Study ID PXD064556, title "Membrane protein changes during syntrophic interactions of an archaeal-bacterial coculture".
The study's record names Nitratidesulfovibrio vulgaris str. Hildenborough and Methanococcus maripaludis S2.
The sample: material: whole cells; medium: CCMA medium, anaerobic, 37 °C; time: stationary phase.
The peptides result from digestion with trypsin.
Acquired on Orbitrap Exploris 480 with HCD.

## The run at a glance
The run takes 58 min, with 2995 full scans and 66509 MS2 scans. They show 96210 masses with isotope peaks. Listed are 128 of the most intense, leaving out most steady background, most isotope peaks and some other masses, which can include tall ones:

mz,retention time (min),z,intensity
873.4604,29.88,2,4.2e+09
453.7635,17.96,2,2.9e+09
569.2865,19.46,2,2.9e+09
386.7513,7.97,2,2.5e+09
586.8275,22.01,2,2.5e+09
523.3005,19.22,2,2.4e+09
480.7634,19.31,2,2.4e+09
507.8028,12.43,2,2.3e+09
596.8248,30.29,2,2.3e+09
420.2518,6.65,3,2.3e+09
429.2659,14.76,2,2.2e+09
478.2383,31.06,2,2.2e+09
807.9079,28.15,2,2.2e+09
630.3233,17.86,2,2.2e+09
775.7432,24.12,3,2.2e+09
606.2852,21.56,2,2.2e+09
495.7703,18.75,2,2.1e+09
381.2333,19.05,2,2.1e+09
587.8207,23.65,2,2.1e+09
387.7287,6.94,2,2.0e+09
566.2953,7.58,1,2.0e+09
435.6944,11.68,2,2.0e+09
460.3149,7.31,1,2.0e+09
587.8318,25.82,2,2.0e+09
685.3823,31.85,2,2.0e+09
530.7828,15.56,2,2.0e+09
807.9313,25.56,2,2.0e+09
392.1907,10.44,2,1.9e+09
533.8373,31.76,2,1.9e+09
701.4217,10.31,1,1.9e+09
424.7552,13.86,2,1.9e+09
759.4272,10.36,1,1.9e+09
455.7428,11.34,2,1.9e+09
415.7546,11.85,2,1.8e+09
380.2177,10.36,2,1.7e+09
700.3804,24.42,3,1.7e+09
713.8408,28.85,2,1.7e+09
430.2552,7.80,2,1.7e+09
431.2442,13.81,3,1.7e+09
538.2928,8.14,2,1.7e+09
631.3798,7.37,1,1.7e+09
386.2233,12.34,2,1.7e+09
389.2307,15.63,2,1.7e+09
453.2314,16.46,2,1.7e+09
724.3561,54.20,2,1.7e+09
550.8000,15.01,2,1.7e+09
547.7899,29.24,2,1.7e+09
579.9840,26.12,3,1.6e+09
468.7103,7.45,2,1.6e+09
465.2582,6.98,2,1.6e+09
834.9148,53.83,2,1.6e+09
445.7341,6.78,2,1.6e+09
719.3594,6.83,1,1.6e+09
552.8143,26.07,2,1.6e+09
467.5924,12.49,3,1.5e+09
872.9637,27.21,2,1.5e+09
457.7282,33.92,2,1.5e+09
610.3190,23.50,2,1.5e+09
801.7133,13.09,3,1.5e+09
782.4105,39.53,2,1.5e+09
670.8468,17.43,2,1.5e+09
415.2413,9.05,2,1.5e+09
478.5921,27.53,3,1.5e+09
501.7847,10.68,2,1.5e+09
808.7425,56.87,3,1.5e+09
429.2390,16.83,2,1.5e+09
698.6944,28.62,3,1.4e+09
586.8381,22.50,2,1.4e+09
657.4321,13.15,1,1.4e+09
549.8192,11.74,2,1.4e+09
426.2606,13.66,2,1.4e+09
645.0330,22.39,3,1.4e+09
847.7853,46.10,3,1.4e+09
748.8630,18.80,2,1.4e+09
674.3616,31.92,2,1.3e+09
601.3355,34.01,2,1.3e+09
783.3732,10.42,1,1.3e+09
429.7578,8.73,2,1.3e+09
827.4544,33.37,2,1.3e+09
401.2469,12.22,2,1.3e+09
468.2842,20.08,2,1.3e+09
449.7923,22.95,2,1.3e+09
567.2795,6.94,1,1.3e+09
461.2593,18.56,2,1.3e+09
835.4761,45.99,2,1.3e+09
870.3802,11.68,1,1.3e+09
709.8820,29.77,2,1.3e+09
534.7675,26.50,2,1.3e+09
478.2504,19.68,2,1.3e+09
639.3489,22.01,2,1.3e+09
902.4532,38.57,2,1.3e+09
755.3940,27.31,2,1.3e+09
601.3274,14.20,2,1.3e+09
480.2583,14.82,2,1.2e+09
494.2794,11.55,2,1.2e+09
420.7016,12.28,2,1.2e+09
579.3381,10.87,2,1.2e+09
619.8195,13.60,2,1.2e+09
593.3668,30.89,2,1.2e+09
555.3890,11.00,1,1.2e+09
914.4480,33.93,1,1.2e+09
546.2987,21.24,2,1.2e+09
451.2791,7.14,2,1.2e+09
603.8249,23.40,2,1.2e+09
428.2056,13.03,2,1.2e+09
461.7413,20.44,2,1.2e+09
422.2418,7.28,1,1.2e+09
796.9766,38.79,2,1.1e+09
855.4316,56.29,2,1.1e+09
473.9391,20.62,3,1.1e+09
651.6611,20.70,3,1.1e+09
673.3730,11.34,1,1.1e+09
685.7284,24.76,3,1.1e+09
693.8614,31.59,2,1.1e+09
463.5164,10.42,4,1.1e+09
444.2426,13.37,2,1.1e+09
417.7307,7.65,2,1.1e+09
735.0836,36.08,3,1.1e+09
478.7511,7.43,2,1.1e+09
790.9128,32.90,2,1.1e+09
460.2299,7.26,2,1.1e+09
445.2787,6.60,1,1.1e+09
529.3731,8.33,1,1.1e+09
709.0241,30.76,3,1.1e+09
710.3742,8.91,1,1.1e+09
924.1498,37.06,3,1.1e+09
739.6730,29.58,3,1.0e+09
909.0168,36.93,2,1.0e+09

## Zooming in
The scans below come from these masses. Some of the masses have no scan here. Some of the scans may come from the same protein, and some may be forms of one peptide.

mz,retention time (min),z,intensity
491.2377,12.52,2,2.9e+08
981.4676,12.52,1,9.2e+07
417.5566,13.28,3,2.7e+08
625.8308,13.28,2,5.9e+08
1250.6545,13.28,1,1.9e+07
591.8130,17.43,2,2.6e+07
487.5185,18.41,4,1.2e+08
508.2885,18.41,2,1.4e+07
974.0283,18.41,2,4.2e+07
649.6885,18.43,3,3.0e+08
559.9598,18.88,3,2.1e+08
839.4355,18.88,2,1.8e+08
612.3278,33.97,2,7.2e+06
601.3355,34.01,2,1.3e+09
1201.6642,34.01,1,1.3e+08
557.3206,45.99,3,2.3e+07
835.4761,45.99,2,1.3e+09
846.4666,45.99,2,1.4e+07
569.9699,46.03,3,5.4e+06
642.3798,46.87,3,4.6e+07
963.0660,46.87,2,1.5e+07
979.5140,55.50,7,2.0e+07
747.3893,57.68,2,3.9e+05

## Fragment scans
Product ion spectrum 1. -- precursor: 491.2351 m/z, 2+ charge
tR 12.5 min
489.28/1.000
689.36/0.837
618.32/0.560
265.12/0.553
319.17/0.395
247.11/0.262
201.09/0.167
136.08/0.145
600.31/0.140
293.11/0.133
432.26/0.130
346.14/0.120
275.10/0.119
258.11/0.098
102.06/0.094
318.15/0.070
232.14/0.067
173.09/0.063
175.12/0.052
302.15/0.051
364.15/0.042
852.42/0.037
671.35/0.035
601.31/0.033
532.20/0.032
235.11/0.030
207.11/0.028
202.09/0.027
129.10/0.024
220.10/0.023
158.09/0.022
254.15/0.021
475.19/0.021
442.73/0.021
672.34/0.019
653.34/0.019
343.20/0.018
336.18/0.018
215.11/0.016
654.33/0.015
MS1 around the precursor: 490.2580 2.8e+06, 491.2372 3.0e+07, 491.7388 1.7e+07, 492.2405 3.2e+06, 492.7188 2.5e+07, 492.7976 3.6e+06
Peptide call: EYAEGISGR
Conf.: 0.90
Close rivals: n/a
Source protein: Thermosome subunit (groL, A0A2L1CBG1, Methanococcus maripaludis)
What each peak is:
- 102.06: a1
- 136.08: imm. Y
- 158.09: y1-NH3
- 173.09: int AE-CO
- 175.12: y1
- 201.09: int AE
- 207.11: int YA-CO
- 215.11: y2-NH3
- 232.14: y2
- 235.11: int YA
- 258.11: int AEG
- 265.12: a2
- 275.10: b2-H2O
- 293.11: b2
- 302.15: y3-NH3
- 319.17: y3
- 336.18: y7-H2O²⁺
- 346.14: b3-H2O
- 364.15: b3
- 432.26: y4
- 475.19: b4-H2O
- 489.28: y5
- 532.20: b5-H2O
- 600.31: y6-H2O
- 618.32: y6
- 671.35: y7-H2O
- 672.34: y7-NH3
- 689.36: y7
- 852.42: y8

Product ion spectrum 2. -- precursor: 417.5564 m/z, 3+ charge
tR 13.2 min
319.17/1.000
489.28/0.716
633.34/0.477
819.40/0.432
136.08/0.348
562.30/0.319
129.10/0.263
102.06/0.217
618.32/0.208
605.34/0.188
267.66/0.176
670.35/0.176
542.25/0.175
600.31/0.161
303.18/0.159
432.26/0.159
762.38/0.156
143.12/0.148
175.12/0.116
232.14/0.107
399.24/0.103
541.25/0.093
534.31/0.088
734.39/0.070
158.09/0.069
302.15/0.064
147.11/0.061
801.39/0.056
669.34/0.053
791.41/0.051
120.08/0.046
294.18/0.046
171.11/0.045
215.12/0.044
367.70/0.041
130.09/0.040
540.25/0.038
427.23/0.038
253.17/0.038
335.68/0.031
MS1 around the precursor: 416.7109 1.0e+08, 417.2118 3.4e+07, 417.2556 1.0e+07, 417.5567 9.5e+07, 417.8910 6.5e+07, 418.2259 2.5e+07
Against scan 1, the neutral mass is about 269.19 Da heavier. The peaks in common include scan 1's y1, y2, y3, y4, y5 and y6. Moved by the same mass: scan 1's b2 to 562.30 (b4 here), b3 to 633.34 (b5 here).
Peptide call: LREYAEGISGR
Conf.: 0.99
Close rivals: n/a
Source protein: Thermosome subunit (groL, A0A2L1CBG1, Methanococcus maripaludis)
What each peak is:
- 102.06: imm. E
- 136.08: imm. Y
- 143.12: int GI-CO
- 158.09: y1-NH3
- 171.11: int GI
- 175.12: y1
- 215.12: y2-NH3
- 232.14: y2
- 253.17: b2-NH3
- 302.15: y3-NH3
- 319.17: y3
- 399.24: b3
- 432.26: y4
- 489.28: y5
- 534.31: a4
- 562.30: b4
- 600.31: y6-H2O
- 605.34: a5
- 618.32: y6
- 633.34: b5
- 734.39: a6
- 762.38: b6
- 791.41: a7
- 801.39: b7-H2O
- 819.40: b7

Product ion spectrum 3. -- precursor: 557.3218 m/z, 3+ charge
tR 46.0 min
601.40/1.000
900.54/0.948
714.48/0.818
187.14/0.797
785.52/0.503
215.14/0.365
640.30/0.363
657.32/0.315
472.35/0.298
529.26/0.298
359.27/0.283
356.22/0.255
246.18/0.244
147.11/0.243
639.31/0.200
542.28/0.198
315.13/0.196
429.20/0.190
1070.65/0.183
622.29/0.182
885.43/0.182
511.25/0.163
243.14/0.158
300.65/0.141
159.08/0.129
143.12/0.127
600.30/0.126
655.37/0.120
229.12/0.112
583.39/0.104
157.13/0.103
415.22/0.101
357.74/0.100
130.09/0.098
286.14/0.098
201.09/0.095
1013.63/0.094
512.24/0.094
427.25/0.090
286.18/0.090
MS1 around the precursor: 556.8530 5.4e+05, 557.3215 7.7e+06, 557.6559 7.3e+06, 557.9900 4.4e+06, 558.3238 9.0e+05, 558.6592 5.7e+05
Peptide call: TLAENAGLDAIEILVK
Conf.: 0.99
Close rivals: n/a
Source protein: Thermosome subunit (groL, A0A2L1CBG1, Methanococcus maripaludis)
What each peak is:
- 130.09: y1-NH3
- 147.11: y1
- 187.14: a2
- 201.09: int AE
- 215.14: b2
- 229.12: int LD
- 243.14: int IE
- 246.18: y2
- 286.14: int GLD
- 286.18: b3
- 315.13: int AEN
- 356.22: int IEI
- 357.74: y6²⁺
- 359.27: y3
- 415.22: b4
- 427.25: int AIEI
- 429.20: int DAIE
- 472.35: y4
- 511.25: b5-H2O
- 512.24: b5-NH3
- 529.26: b5
- 583.39: y5-H2O
- 600.30: b6
- 601.40: y5
- 639.31: b7-H2O
- 640.30: b7-NH3
- 657.32: b7
- 714.48: y6
- 785.52: y7
- 885.43: b9
- 900.54: y8
- 1013.63: y9
- 1070.65: y10

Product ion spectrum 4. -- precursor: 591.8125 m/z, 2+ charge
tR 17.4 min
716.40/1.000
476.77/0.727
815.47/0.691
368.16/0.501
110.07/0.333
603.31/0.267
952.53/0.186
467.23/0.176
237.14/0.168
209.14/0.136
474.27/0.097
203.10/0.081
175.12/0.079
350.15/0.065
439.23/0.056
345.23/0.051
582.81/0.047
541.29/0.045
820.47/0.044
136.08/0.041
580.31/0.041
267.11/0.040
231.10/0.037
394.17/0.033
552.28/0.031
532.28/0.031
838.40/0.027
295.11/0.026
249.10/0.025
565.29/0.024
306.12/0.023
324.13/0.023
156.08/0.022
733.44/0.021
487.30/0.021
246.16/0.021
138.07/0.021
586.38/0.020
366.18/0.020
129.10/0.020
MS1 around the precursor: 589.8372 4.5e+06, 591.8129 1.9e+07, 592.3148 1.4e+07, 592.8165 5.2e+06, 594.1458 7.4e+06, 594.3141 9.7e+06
Peptide call: TEHVIEEVAR
Conf.: 0.99
Close rivals: n/a
Source protein: Thermosome subunit (groL, A0A2L1CBG1, Methanococcus maripaludis)
What each peak is:
- 110.07: imm. H
- 175.12: y1
- 203.10: a2
- 209.14: int HV-CO
- 231.10: b2
- 237.14: int HV
- 246.16: y2
- 249.10: int EH-H2O
- 267.11: int EH
- 345.23: y3
- 350.15: b3-H2O
- 366.18: int EHV
- 368.16: b3
- 439.23: a4
- 467.23: b4
- 474.27: y4
- 476.77: y8²⁺
- 532.28: y9-H2O²⁺
- 541.29: y9²⁺
- 580.31: b5
- 582.81: prec-H2O²⁺
- 603.31: y5
- 716.40: y6
- 815.47: y7
- 838.40: b7
- 952.53: y8

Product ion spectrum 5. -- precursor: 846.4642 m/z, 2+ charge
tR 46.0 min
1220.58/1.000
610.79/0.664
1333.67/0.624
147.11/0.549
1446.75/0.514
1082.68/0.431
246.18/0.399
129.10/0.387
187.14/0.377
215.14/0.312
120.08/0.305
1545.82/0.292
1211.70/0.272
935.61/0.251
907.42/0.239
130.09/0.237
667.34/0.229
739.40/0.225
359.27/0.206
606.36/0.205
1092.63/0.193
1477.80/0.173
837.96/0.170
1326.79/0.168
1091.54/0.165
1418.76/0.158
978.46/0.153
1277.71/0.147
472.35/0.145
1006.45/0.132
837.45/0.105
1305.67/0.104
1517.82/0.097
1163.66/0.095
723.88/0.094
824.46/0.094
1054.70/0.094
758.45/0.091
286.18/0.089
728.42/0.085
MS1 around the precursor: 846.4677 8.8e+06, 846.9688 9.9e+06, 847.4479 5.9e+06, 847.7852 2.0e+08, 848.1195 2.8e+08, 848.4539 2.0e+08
Relative to scan 3, this peptide measures about 21.97 Da heavier. Recurring here: that scan's b2, b3, y1, y2, y3 and y4. Shifted by that mass: scan 3's b9 to 907.42, y10 to 1092.63.
Peptide call: TLAENAGLDAIEILVK plus a sodium ion in place of a proton (+21.982 Da), site not determined
Conf.: 0.90
Close rivals: n/a
Source protein: Thermosome subunit (groL, A0A2L1CBG1, Methanococcus maripaludis)
What each peak is:
- 129.10: y1-H2O
- 130.09: y1-NH3
- 147.11: y1
- 187.14: a2
- 215.14: b2
- 246.18: y2
- 286.18: b3
- 359.27: y3
- 472.35: y4
- 739.40: y14²⁺
- 837.96: prec-NH3²⁺
- 907.42: b9
- 978.46: b10
- 1091.54: b11
- 1092.63: y10
- 1163.66: y11
- 1220.58: b12
- 1277.71: y12
- 1305.67: a13
- 1333.67: b13
- 1418.76: a14
- 1446.75: b14
- 1477.80: y14
- 1517.82: a15
- 1545.82: b15

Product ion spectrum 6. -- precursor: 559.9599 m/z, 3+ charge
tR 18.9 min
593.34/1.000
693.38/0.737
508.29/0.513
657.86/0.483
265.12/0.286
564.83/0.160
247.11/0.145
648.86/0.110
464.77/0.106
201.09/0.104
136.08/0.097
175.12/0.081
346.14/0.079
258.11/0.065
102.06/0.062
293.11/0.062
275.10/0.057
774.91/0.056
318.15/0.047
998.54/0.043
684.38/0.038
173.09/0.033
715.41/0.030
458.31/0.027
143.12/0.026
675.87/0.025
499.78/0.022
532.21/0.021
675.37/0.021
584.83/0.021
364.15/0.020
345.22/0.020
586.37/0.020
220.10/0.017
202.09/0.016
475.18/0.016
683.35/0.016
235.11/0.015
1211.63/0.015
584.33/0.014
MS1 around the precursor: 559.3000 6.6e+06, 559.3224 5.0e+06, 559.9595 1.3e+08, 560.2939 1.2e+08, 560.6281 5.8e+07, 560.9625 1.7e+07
Against scan 1, the neutral mass is about 696.40 Da heavier. Recurring here: that scan's b2, b3 and y1.
Peptide call: EYAEGISGREQLAVR
Conf.: 0.99
Close rivals: n/a
Source protein: Thermosome subunit (groL, A0A2L1CBG1, Methanococcus maripaludis)
What each peak is:
- 102.06: a1
- 136.08: imm. Y
- 173.09: int AE-CO
- 175.12: y1
- 201.09: int AE
- 235.11: int YA
- 258.11: int EQ
- 265.12: a2
- 275.10: b2-H2O
- 293.11: b2
- 345.22: y3
- 346.14: b3-H2O
- 364.15: b3
- 458.31: y4
- 464.77: y8²⁺
- 475.18: b4-H2O
- 499.78: y9-NH3²⁺
- 508.29: y9²⁺
- 532.21: b5-H2O
- 564.83: y10²⁺
- 584.33: y11-H2O²⁺
- 584.83: y11-NH3²⁺
- 586.37: y5
- 593.34: y11²⁺
- 648.86: y12-H2O²⁺
- 657.86: y12²⁺
- 684.38: y13-H2O²⁺
- 693.38: y13²⁺
- 715.41: y6
- 774.91: y14²⁺
- 998.54: y9-NH3

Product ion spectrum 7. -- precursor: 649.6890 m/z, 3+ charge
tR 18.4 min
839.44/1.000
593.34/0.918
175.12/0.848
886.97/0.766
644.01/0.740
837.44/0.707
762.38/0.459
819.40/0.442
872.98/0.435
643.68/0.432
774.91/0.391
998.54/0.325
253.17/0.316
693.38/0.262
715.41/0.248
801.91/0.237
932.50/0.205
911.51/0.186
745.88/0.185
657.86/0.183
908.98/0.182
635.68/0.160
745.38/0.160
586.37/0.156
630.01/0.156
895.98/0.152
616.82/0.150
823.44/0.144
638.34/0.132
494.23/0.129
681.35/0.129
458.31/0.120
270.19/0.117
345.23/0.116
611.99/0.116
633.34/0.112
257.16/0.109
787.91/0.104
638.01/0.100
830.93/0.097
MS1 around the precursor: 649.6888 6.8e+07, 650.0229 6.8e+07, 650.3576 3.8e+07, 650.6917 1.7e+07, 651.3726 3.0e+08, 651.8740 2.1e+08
Against scan 6, this peptide measures about 269.19 Da heavier. Recurring here: that scan's y3, y4, y5, y6, y11²⁺, y12²⁺, y13²⁺ and y14²⁺. Shifted by that mass: that scan's b3 to 633.34 (b5 here).
Peptide call: LREYAEGISGREQLAVR
Conf.: 0.99
Close rivals: n/a
Source protein: Thermosome subunit (groL, A0A2L1CBG1, Methanococcus maripaludis)
What each peak is:
- 175.12: y1
- 253.17: b2-NH3
- 257.16: y2-NH3
- 270.19: b2
- 345.23: y3
- 458.31: y4
- 586.37: y5
- 593.34: y11²⁺
- 611.99: y16³⁺
- 616.82: b11²⁺
- 633.34: b5
- 643.68: prec-H2O³⁺
- 644.01: prec-NH3³⁺
- 657.86: y12²⁺
- 681.35: b12²⁺
- 693.38: y13²⁺
- 715.41: y6
- 745.38: b13²⁺
- 745.88: b13²⁺ iso1
- 762.38: b6
- 774.91: y14²⁺
- 801.91: b14²⁺
- 819.40: b7
- 830.93: y15-NH3²⁺
- 837.44: b15²⁺
- 839.44: y15²⁺
- 886.97: b16²⁺
- 908.98: y16-NH3²⁺
- 911.51: y8-NH3
- 932.50: b8
- 998.54: y9-NH3

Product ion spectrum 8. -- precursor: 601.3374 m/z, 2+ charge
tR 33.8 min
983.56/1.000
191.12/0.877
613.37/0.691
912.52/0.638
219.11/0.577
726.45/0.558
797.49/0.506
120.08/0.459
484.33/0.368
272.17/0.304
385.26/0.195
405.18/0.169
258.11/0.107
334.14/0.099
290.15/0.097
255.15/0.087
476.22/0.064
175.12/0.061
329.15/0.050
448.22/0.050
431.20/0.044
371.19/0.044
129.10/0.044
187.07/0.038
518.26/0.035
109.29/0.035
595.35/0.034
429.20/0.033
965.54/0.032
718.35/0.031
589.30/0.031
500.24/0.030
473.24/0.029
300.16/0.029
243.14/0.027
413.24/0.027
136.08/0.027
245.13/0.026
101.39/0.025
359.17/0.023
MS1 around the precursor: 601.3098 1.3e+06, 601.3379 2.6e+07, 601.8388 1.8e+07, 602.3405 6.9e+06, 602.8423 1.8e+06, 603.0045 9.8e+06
Peptide call: AFADALEVIPR
Conf.: 0.99
Close rivals: n/a
Source protein: Thermosome subunit (groL, A0A2L1CBG1, Methanococcus maripaludis)
What each peak is:
- 120.08: imm. F
- 175.12: y1
- 187.07: int AD
- 191.12: a2
- 219.11: b2
- 243.14: int LE
- 255.15: y2-NH3
- 258.11: int ADA
- 272.17: y2
- 290.15: b3
- 300.16: int DAL
- 334.14: int FAD
- 371.19: int ADAL
- 385.26: y3
- 405.18: b4
- 413.24: int ALEV
- 429.20: int DALE
- 448.22: a5
- 476.22: b5
- 484.33: y4
- 589.30: b6
- 613.37: y5
- 718.35: b7
- 726.45: y6
- 797.49: y7
- 912.52: y8
- 965.54: y9-H2O
- 983.56: y9

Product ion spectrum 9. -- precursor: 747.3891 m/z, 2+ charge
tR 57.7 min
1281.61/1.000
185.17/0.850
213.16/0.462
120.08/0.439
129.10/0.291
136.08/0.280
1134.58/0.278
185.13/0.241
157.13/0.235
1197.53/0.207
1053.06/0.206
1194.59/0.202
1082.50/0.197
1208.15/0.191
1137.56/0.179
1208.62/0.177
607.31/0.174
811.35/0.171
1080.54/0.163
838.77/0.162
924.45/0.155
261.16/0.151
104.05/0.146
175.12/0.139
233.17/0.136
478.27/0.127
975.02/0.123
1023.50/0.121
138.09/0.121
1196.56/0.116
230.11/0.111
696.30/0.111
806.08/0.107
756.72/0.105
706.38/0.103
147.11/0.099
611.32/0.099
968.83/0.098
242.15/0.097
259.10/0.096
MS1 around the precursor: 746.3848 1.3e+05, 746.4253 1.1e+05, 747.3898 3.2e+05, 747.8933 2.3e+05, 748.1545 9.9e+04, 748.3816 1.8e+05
Peptide call: IVSGGGSTEVELSMK
Conf.: 0.90
Close rivals: n/a
Source protein: Thermosome subunit (groL, A0A2L1CBG1, Methanococcus maripaludis)
What each peak is:
- 104.05: imm. M
- 129.10: y1-H2O
- 147.11: y1
- 185.17: a2
- 213.16: b2
- 259.10: int SGGG
- 478.27: y4
- 607.31: y5
- 706.38: y6
- 1023.50: y9
- 1080.54: y10
- 1137.56: y11
- 1194.59: y12
- 1281.61: y13

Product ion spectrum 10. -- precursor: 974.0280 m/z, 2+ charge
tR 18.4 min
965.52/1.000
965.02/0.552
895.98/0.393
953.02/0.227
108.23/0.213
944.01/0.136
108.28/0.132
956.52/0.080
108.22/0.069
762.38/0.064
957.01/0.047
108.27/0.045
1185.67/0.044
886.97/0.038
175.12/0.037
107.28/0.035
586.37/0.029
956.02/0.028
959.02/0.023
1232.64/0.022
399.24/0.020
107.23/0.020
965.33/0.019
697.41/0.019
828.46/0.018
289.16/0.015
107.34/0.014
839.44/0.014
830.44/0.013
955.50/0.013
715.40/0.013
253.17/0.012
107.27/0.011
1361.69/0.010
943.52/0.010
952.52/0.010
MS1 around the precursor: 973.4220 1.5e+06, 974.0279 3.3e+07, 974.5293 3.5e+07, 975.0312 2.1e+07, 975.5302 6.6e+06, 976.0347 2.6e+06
Same neutral mass as scan 7, at another charge and at about the same time. The peaks in common include scan 7's b6, b16²⁺, y1, y5, y6 and y15²⁺.
Peptide call: LREYAEGISGREQLAVR
Conf.: 0.90
Close rivals: n/a
Source protein: Thermosome subunit (groL, A0A2L1CBG1, Methanococcus maripaludis)
What each peak is:
- 175.12: y1
- 253.17: b2-NH3
- 399.24: b3
- 586.37: y5
- 697.41: y6-H2O
- 715.40: y6
- 762.38: b6
- 830.44: y15-H2O²⁺
- 839.44: y15²⁺
- 886.97: b16²⁺
- 965.02: prec-H2O²⁺
- 965.52: prec-NH3²⁺
- 1185.67: y11
- 1232.64: b11
- 1361.69: b12

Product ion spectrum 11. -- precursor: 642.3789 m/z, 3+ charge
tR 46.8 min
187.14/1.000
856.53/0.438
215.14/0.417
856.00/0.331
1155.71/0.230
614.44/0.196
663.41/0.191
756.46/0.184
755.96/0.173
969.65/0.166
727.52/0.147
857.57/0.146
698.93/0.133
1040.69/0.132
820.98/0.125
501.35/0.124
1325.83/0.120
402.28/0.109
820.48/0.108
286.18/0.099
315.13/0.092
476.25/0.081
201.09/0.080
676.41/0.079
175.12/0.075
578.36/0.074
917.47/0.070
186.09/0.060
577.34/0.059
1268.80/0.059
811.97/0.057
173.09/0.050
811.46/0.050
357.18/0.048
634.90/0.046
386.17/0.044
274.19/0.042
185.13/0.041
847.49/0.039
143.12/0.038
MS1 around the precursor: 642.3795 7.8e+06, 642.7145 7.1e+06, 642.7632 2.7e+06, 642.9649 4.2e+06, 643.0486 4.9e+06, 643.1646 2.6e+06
Compared with scan 3, this peptide measures about 255.17 Da heavier. Shared peaks include scan 3's b2 and b3. Moved by the same mass: that scan's y1 to 402.28 (y3 here), y2 to 501.35 (y4 here), y3 to 614.44 (y5 here), y4 to 727.52 (y6 here), y6 to 969.65 (y8 here).
Peptide call: TLAENAGLDAIEILVKVR
Conf.: 0.99
Close rivals: n/a
Source protein: Thermosome subunit (groL, A0A2L1CBG1, Methanococcus maripaludis)
What each peak is:
- 173.09: int AE-CO
- 175.12: y1
- 185.13: int LA
- 186.09: int NA
- 187.14: a2
- 201.09: int AE
- 215.14: b2
- 274.19: y2
- 286.18: b3
- 315.13: int AEN
- 357.18: int AGLD
- 386.17: int AENA
- 402.28: y3
- 501.35: y4
- 578.36: y10²⁺
- 614.44: y5
- 634.90: y11²⁺
- 663.41: y12²⁺
- 698.93: y13²⁺
- 727.52: y6
- 755.96: y14²⁺
- 756.46: y14²⁺ iso1
- 811.46: y15-H2O²⁺
- 811.97: y15-NH3²⁺
- 820.48: y15²⁺
- 820.98: y15²⁺ iso1
- 847.49: y16-NH3²⁺
- 856.00: y16²⁺
- 969.65: y8
- 1040.69: y9
- 1155.71: y10
- 1268.80: y11
- 1325.83: y12
Probably mixed in: KATYLVPGGGTKELLTILEAHVAQEIETAR, 5+, precursor 642.56. Ions: y4 476.25, b5 577.34, b6 676.41, y8 917.47

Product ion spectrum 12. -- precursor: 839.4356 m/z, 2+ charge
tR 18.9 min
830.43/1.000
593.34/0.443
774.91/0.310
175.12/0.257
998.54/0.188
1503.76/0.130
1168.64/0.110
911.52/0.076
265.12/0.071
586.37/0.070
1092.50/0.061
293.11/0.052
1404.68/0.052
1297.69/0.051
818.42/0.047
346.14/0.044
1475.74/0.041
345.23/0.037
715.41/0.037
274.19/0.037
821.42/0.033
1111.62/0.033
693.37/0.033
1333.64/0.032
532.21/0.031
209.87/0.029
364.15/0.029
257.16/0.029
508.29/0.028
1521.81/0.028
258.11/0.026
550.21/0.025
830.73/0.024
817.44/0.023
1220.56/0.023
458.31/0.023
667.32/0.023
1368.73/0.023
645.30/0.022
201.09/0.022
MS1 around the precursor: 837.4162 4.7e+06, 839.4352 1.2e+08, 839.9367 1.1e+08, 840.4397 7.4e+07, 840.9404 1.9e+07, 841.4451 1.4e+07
Same neutral mass as scan 6, at another charge and at about the same time. Recurring here: that scan's y1, y3, y4, y5, y6, y9²⁺, y11²⁺ and y14²⁺.
Peptide call: EYAEGISGREQLAVR
Conf.: 0.99
Close rivals: n/a
Source protein: Thermosome subunit (groL, A0A2L1CBG1, Methanococcus maripaludis)
What each peak is:
- 175.12: y1
- 201.09: int AE
- 257.16: y2-NH3
- 258.11: int EQ
- 265.12: a2
- 274.19: y2
- 293.11: b2
- 345.23: y3
- 346.14: b3-H2O
- 364.15: b3
- 458.31: y4
- 508.29: y9²⁺
- 532.21: b5-H2O
- 586.37: y5
- 593.34: y11²⁺
- 645.30: b6-H2O
- 667.32: b12²⁺
- 715.41: y6
- 774.91: y14²⁺
- 830.43: prec-H2O²⁺
- 911.52: y8-NH3
- 998.54: y9-NH3
- 1092.50: b10
- 1111.62: y10-NH3
- 1168.64: y11-NH3
- 1220.56: b11
- 1297.69: y12-NH3
- 1333.64: b12
- 1368.73: y13-NH3
- 1404.68: b13
- 1503.76: b14

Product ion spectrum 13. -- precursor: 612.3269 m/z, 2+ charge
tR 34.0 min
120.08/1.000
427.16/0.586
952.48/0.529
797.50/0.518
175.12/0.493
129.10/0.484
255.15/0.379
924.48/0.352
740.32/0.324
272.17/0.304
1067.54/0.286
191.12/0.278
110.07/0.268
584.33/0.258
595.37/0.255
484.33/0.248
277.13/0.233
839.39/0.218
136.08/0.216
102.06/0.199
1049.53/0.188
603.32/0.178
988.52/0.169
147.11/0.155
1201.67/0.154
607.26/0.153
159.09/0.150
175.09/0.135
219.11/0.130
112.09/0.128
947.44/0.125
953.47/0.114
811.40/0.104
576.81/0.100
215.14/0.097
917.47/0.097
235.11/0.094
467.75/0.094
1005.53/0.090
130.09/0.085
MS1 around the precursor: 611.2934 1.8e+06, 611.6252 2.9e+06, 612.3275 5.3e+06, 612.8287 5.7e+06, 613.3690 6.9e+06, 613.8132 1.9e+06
Relative to scan 8, this peptide measures about 21.98 Da heavier. Shared peaks include scan 8's b2, y1, y2, y4 and y7. Shifted by that mass: scan 8's b4 to 427.16, b7 to 740.32, y9 to 1005.53.
Peptide call: AFADALEVIPR plus a sodium ion in place of a proton (+21.982 Da), site not determined
Conf.: 0.90
Close rivals: n/a
Source protein: Thermosome subunit (groL, A0A2L1CBG1, Methanococcus maripaludis)
What each peak is:
- 102.06: imm. E
- 112.09: imm. R-NH3
- 120.08: imm. F
- 175.12: y1
- 191.12: a2
- 219.11: b2
- 255.15: y2-NH3
- 272.17: y2
- 427.16: b4
- 467.75: y8²⁺
- 484.33: y4
- 576.81: y10²⁺
- 603.32: prec-H2O²⁺
- 740.32: b7
- 797.50: y7
- 811.40: a8
- 839.39: b8
- 917.47: y8-NH3
- 924.48: a9
- 952.48: b9
- 988.52: y9-NH3
- 1005.53: y9
- 1049.53: b10

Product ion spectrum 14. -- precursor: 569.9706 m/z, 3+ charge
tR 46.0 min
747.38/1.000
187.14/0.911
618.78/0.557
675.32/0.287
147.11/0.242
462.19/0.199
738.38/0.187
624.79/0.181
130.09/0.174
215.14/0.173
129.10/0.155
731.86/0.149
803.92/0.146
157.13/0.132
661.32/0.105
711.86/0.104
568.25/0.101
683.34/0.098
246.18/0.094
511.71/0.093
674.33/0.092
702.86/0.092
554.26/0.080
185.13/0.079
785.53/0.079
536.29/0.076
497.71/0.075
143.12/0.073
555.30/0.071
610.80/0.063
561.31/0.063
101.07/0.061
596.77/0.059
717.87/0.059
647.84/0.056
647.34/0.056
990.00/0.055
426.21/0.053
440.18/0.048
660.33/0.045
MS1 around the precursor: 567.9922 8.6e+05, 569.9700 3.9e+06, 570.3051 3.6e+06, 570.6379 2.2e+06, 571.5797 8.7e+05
Peptide call: TLAENAGLDAIEILVK with a calcium ion in place of two protons (+37.947 Da); the site is not settled
Conf.: 0.40
Close rivals: n/a
Source protein: Thermosome subunit (groL, A0A2L1CBG1, Methanococcus maripaludis), if the peptide is right
What each peak is:
- 129.10: y1-H2O
- 130.09: y1-NH3
- 147.11: y1
- 157.13: int LA-CO
- 185.13: int LA
- 187.14: a2
- 215.14: b2
- 246.18: y2
- 536.29: y15³⁺
- 647.34: y12²⁺
- 647.84: y12²⁺ iso1
- 702.86: y13-H2O²⁺
- 711.86: y13²⁺
- 738.38: y14-H2O²⁺
- 747.38: y14²⁺
- 803.92: y15²⁺

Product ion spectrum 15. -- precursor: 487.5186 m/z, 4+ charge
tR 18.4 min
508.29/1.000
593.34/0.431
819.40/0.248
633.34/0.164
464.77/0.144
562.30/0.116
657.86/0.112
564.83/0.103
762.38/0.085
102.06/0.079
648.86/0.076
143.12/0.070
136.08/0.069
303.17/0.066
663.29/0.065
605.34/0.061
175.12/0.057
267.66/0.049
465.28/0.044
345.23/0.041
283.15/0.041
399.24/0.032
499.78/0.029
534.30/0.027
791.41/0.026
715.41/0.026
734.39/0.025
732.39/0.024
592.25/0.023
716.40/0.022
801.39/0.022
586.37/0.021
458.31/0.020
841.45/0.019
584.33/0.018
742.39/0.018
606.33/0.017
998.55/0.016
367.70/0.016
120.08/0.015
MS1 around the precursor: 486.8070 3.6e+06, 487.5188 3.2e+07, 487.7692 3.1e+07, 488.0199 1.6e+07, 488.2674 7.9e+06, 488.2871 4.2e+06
The same neutral mass as scan 7, at another charge and at about the same time. Recurring here: that scan's b7, y1, y3, y4, y5, y6, y11²⁺ and y12²⁺.
Peptide call: LREYAEGISGREQLAVR
Conf.: 0.99
Close rivals: n/a
Source protein: Thermosome subunit (groL, A0A2L1CBG1, Methanococcus maripaludis)
What each peak is:
- 102.06: imm. E
- 136.08: imm. Y
- 175.12: y1
- 345.23: y3
- 399.24: b3
- 458.31: y4
- 464.77: y8²⁺
- 499.78: y9-NH3²⁺
- 508.29: y9²⁺
- 534.30: a4
- 562.30: b4
- 564.83: y10²⁺
- 584.33: y11-H2O²⁺
- 586.37: y5
- 593.34: y11²⁺
- 605.34: a5
- 633.34: b5
- 648.86: y12-H2O²⁺
- 657.86: y12²⁺
- 715.41: y6
- 734.39: a6
- 762.38: b6
- 791.41: a7
- 801.39: b7-H2O
- 819.40: b7
- 998.55: y9-NH3

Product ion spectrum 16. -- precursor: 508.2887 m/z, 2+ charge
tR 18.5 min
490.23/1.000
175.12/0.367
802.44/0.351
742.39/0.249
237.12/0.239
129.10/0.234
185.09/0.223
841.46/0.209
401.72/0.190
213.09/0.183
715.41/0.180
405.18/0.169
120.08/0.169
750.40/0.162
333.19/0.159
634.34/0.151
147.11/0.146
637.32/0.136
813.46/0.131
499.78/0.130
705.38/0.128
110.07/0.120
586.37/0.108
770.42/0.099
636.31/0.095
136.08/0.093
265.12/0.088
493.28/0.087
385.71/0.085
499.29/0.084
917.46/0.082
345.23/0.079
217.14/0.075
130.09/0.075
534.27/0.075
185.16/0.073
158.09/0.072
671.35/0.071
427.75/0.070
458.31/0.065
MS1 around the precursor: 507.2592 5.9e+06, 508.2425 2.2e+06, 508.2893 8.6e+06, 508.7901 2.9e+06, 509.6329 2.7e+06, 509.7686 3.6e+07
Relative to scan 12, this peptide measures about 662.29 Da lighter. Shared peaks include scan 12's y1, y3, y4, y5 and y6. Moved by the same mass: that scan's b12 to 671.35 (b6 here), b13 to 742.39 (b7 here), b14 to 841.46 (b8 here).
Peptide call: SGREQLAVR
Conf.: 0.99
Close rivals: n/a
Source protein: Thermosome subunit (groL, A0A2L1CBG1, Methanococcus maripaludis)
What each peak is:
- 158.09: y1-NH3
- 175.12: y1
- 345.23: y3
- 427.75: y7-NH3²⁺
- 458.31: y4
- 499.29: prec-H2O²⁺
- 499.78: prec-NH3²⁺
- 586.37: y5
- 671.35: b6
- 715.41: y6
- 742.39: b7
- 813.46: a8
- 841.46: b8

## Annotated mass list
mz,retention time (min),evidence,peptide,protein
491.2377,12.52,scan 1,EYAEGISGR,groL
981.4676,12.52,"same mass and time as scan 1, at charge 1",EYAEGISGR,groL
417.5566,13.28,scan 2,LREYAEGISGR,groL
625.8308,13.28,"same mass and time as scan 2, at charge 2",LREYAEGISGR,groL
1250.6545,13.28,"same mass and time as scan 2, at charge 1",LREYAEGISGR,groL
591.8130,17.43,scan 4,TEHVIEEVAR,groL
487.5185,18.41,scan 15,LREYAEGISGREQLAVR,groL
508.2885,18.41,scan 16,SGREQLAVR,groL
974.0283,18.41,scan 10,LREYAEGISGREQLAVR,groL
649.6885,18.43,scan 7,LREYAEGISGREQLAVR,groL
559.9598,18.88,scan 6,EYAEGISGREQLAVR,groL
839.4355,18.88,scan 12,EYAEGISGREQLAVR,groL
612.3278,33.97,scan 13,"AFADALEVIPR, carrying a sodium ion in place of a proton (+21.982 Da) at an undetermined site",groL
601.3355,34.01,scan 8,AFADALEVIPR,groL
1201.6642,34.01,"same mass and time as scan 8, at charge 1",AFADALEVIPR,groL
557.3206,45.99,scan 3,TLAENAGLDAIEILVK,groL
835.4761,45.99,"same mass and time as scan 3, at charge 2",TLAENAGLDAIEILVK,groL
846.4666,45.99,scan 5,TLAENAGLDAIEILVK with a sodium ion in place of a proton (+21.982 Da); the site is not settled,groL
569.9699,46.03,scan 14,TLAENAGLDAIEILVK with a calcium ion in place of two protons (+37.947 Da) (unlocalised) (only a guess),"groL, if the peptide is right"
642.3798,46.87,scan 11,TLAENAGLDAIEILVKVR,groL
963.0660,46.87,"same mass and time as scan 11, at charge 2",TLAENAGLDAIEILVKVR,groL
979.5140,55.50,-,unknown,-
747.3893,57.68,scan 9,IVSGGGSTEVELSMK,groL

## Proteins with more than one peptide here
- Scans 1, 2, 3, 4, 5, 6, 7, 8, 9, 10, 11, 12, 13, 15 and 16: 10 peptides of Thermosome subunit (groL, A0A2L1CBG1, Methanococcus maripaludis). These scans cover residues 373-382 and 400-460 of its 543 residues. Scan 14 may belong here too.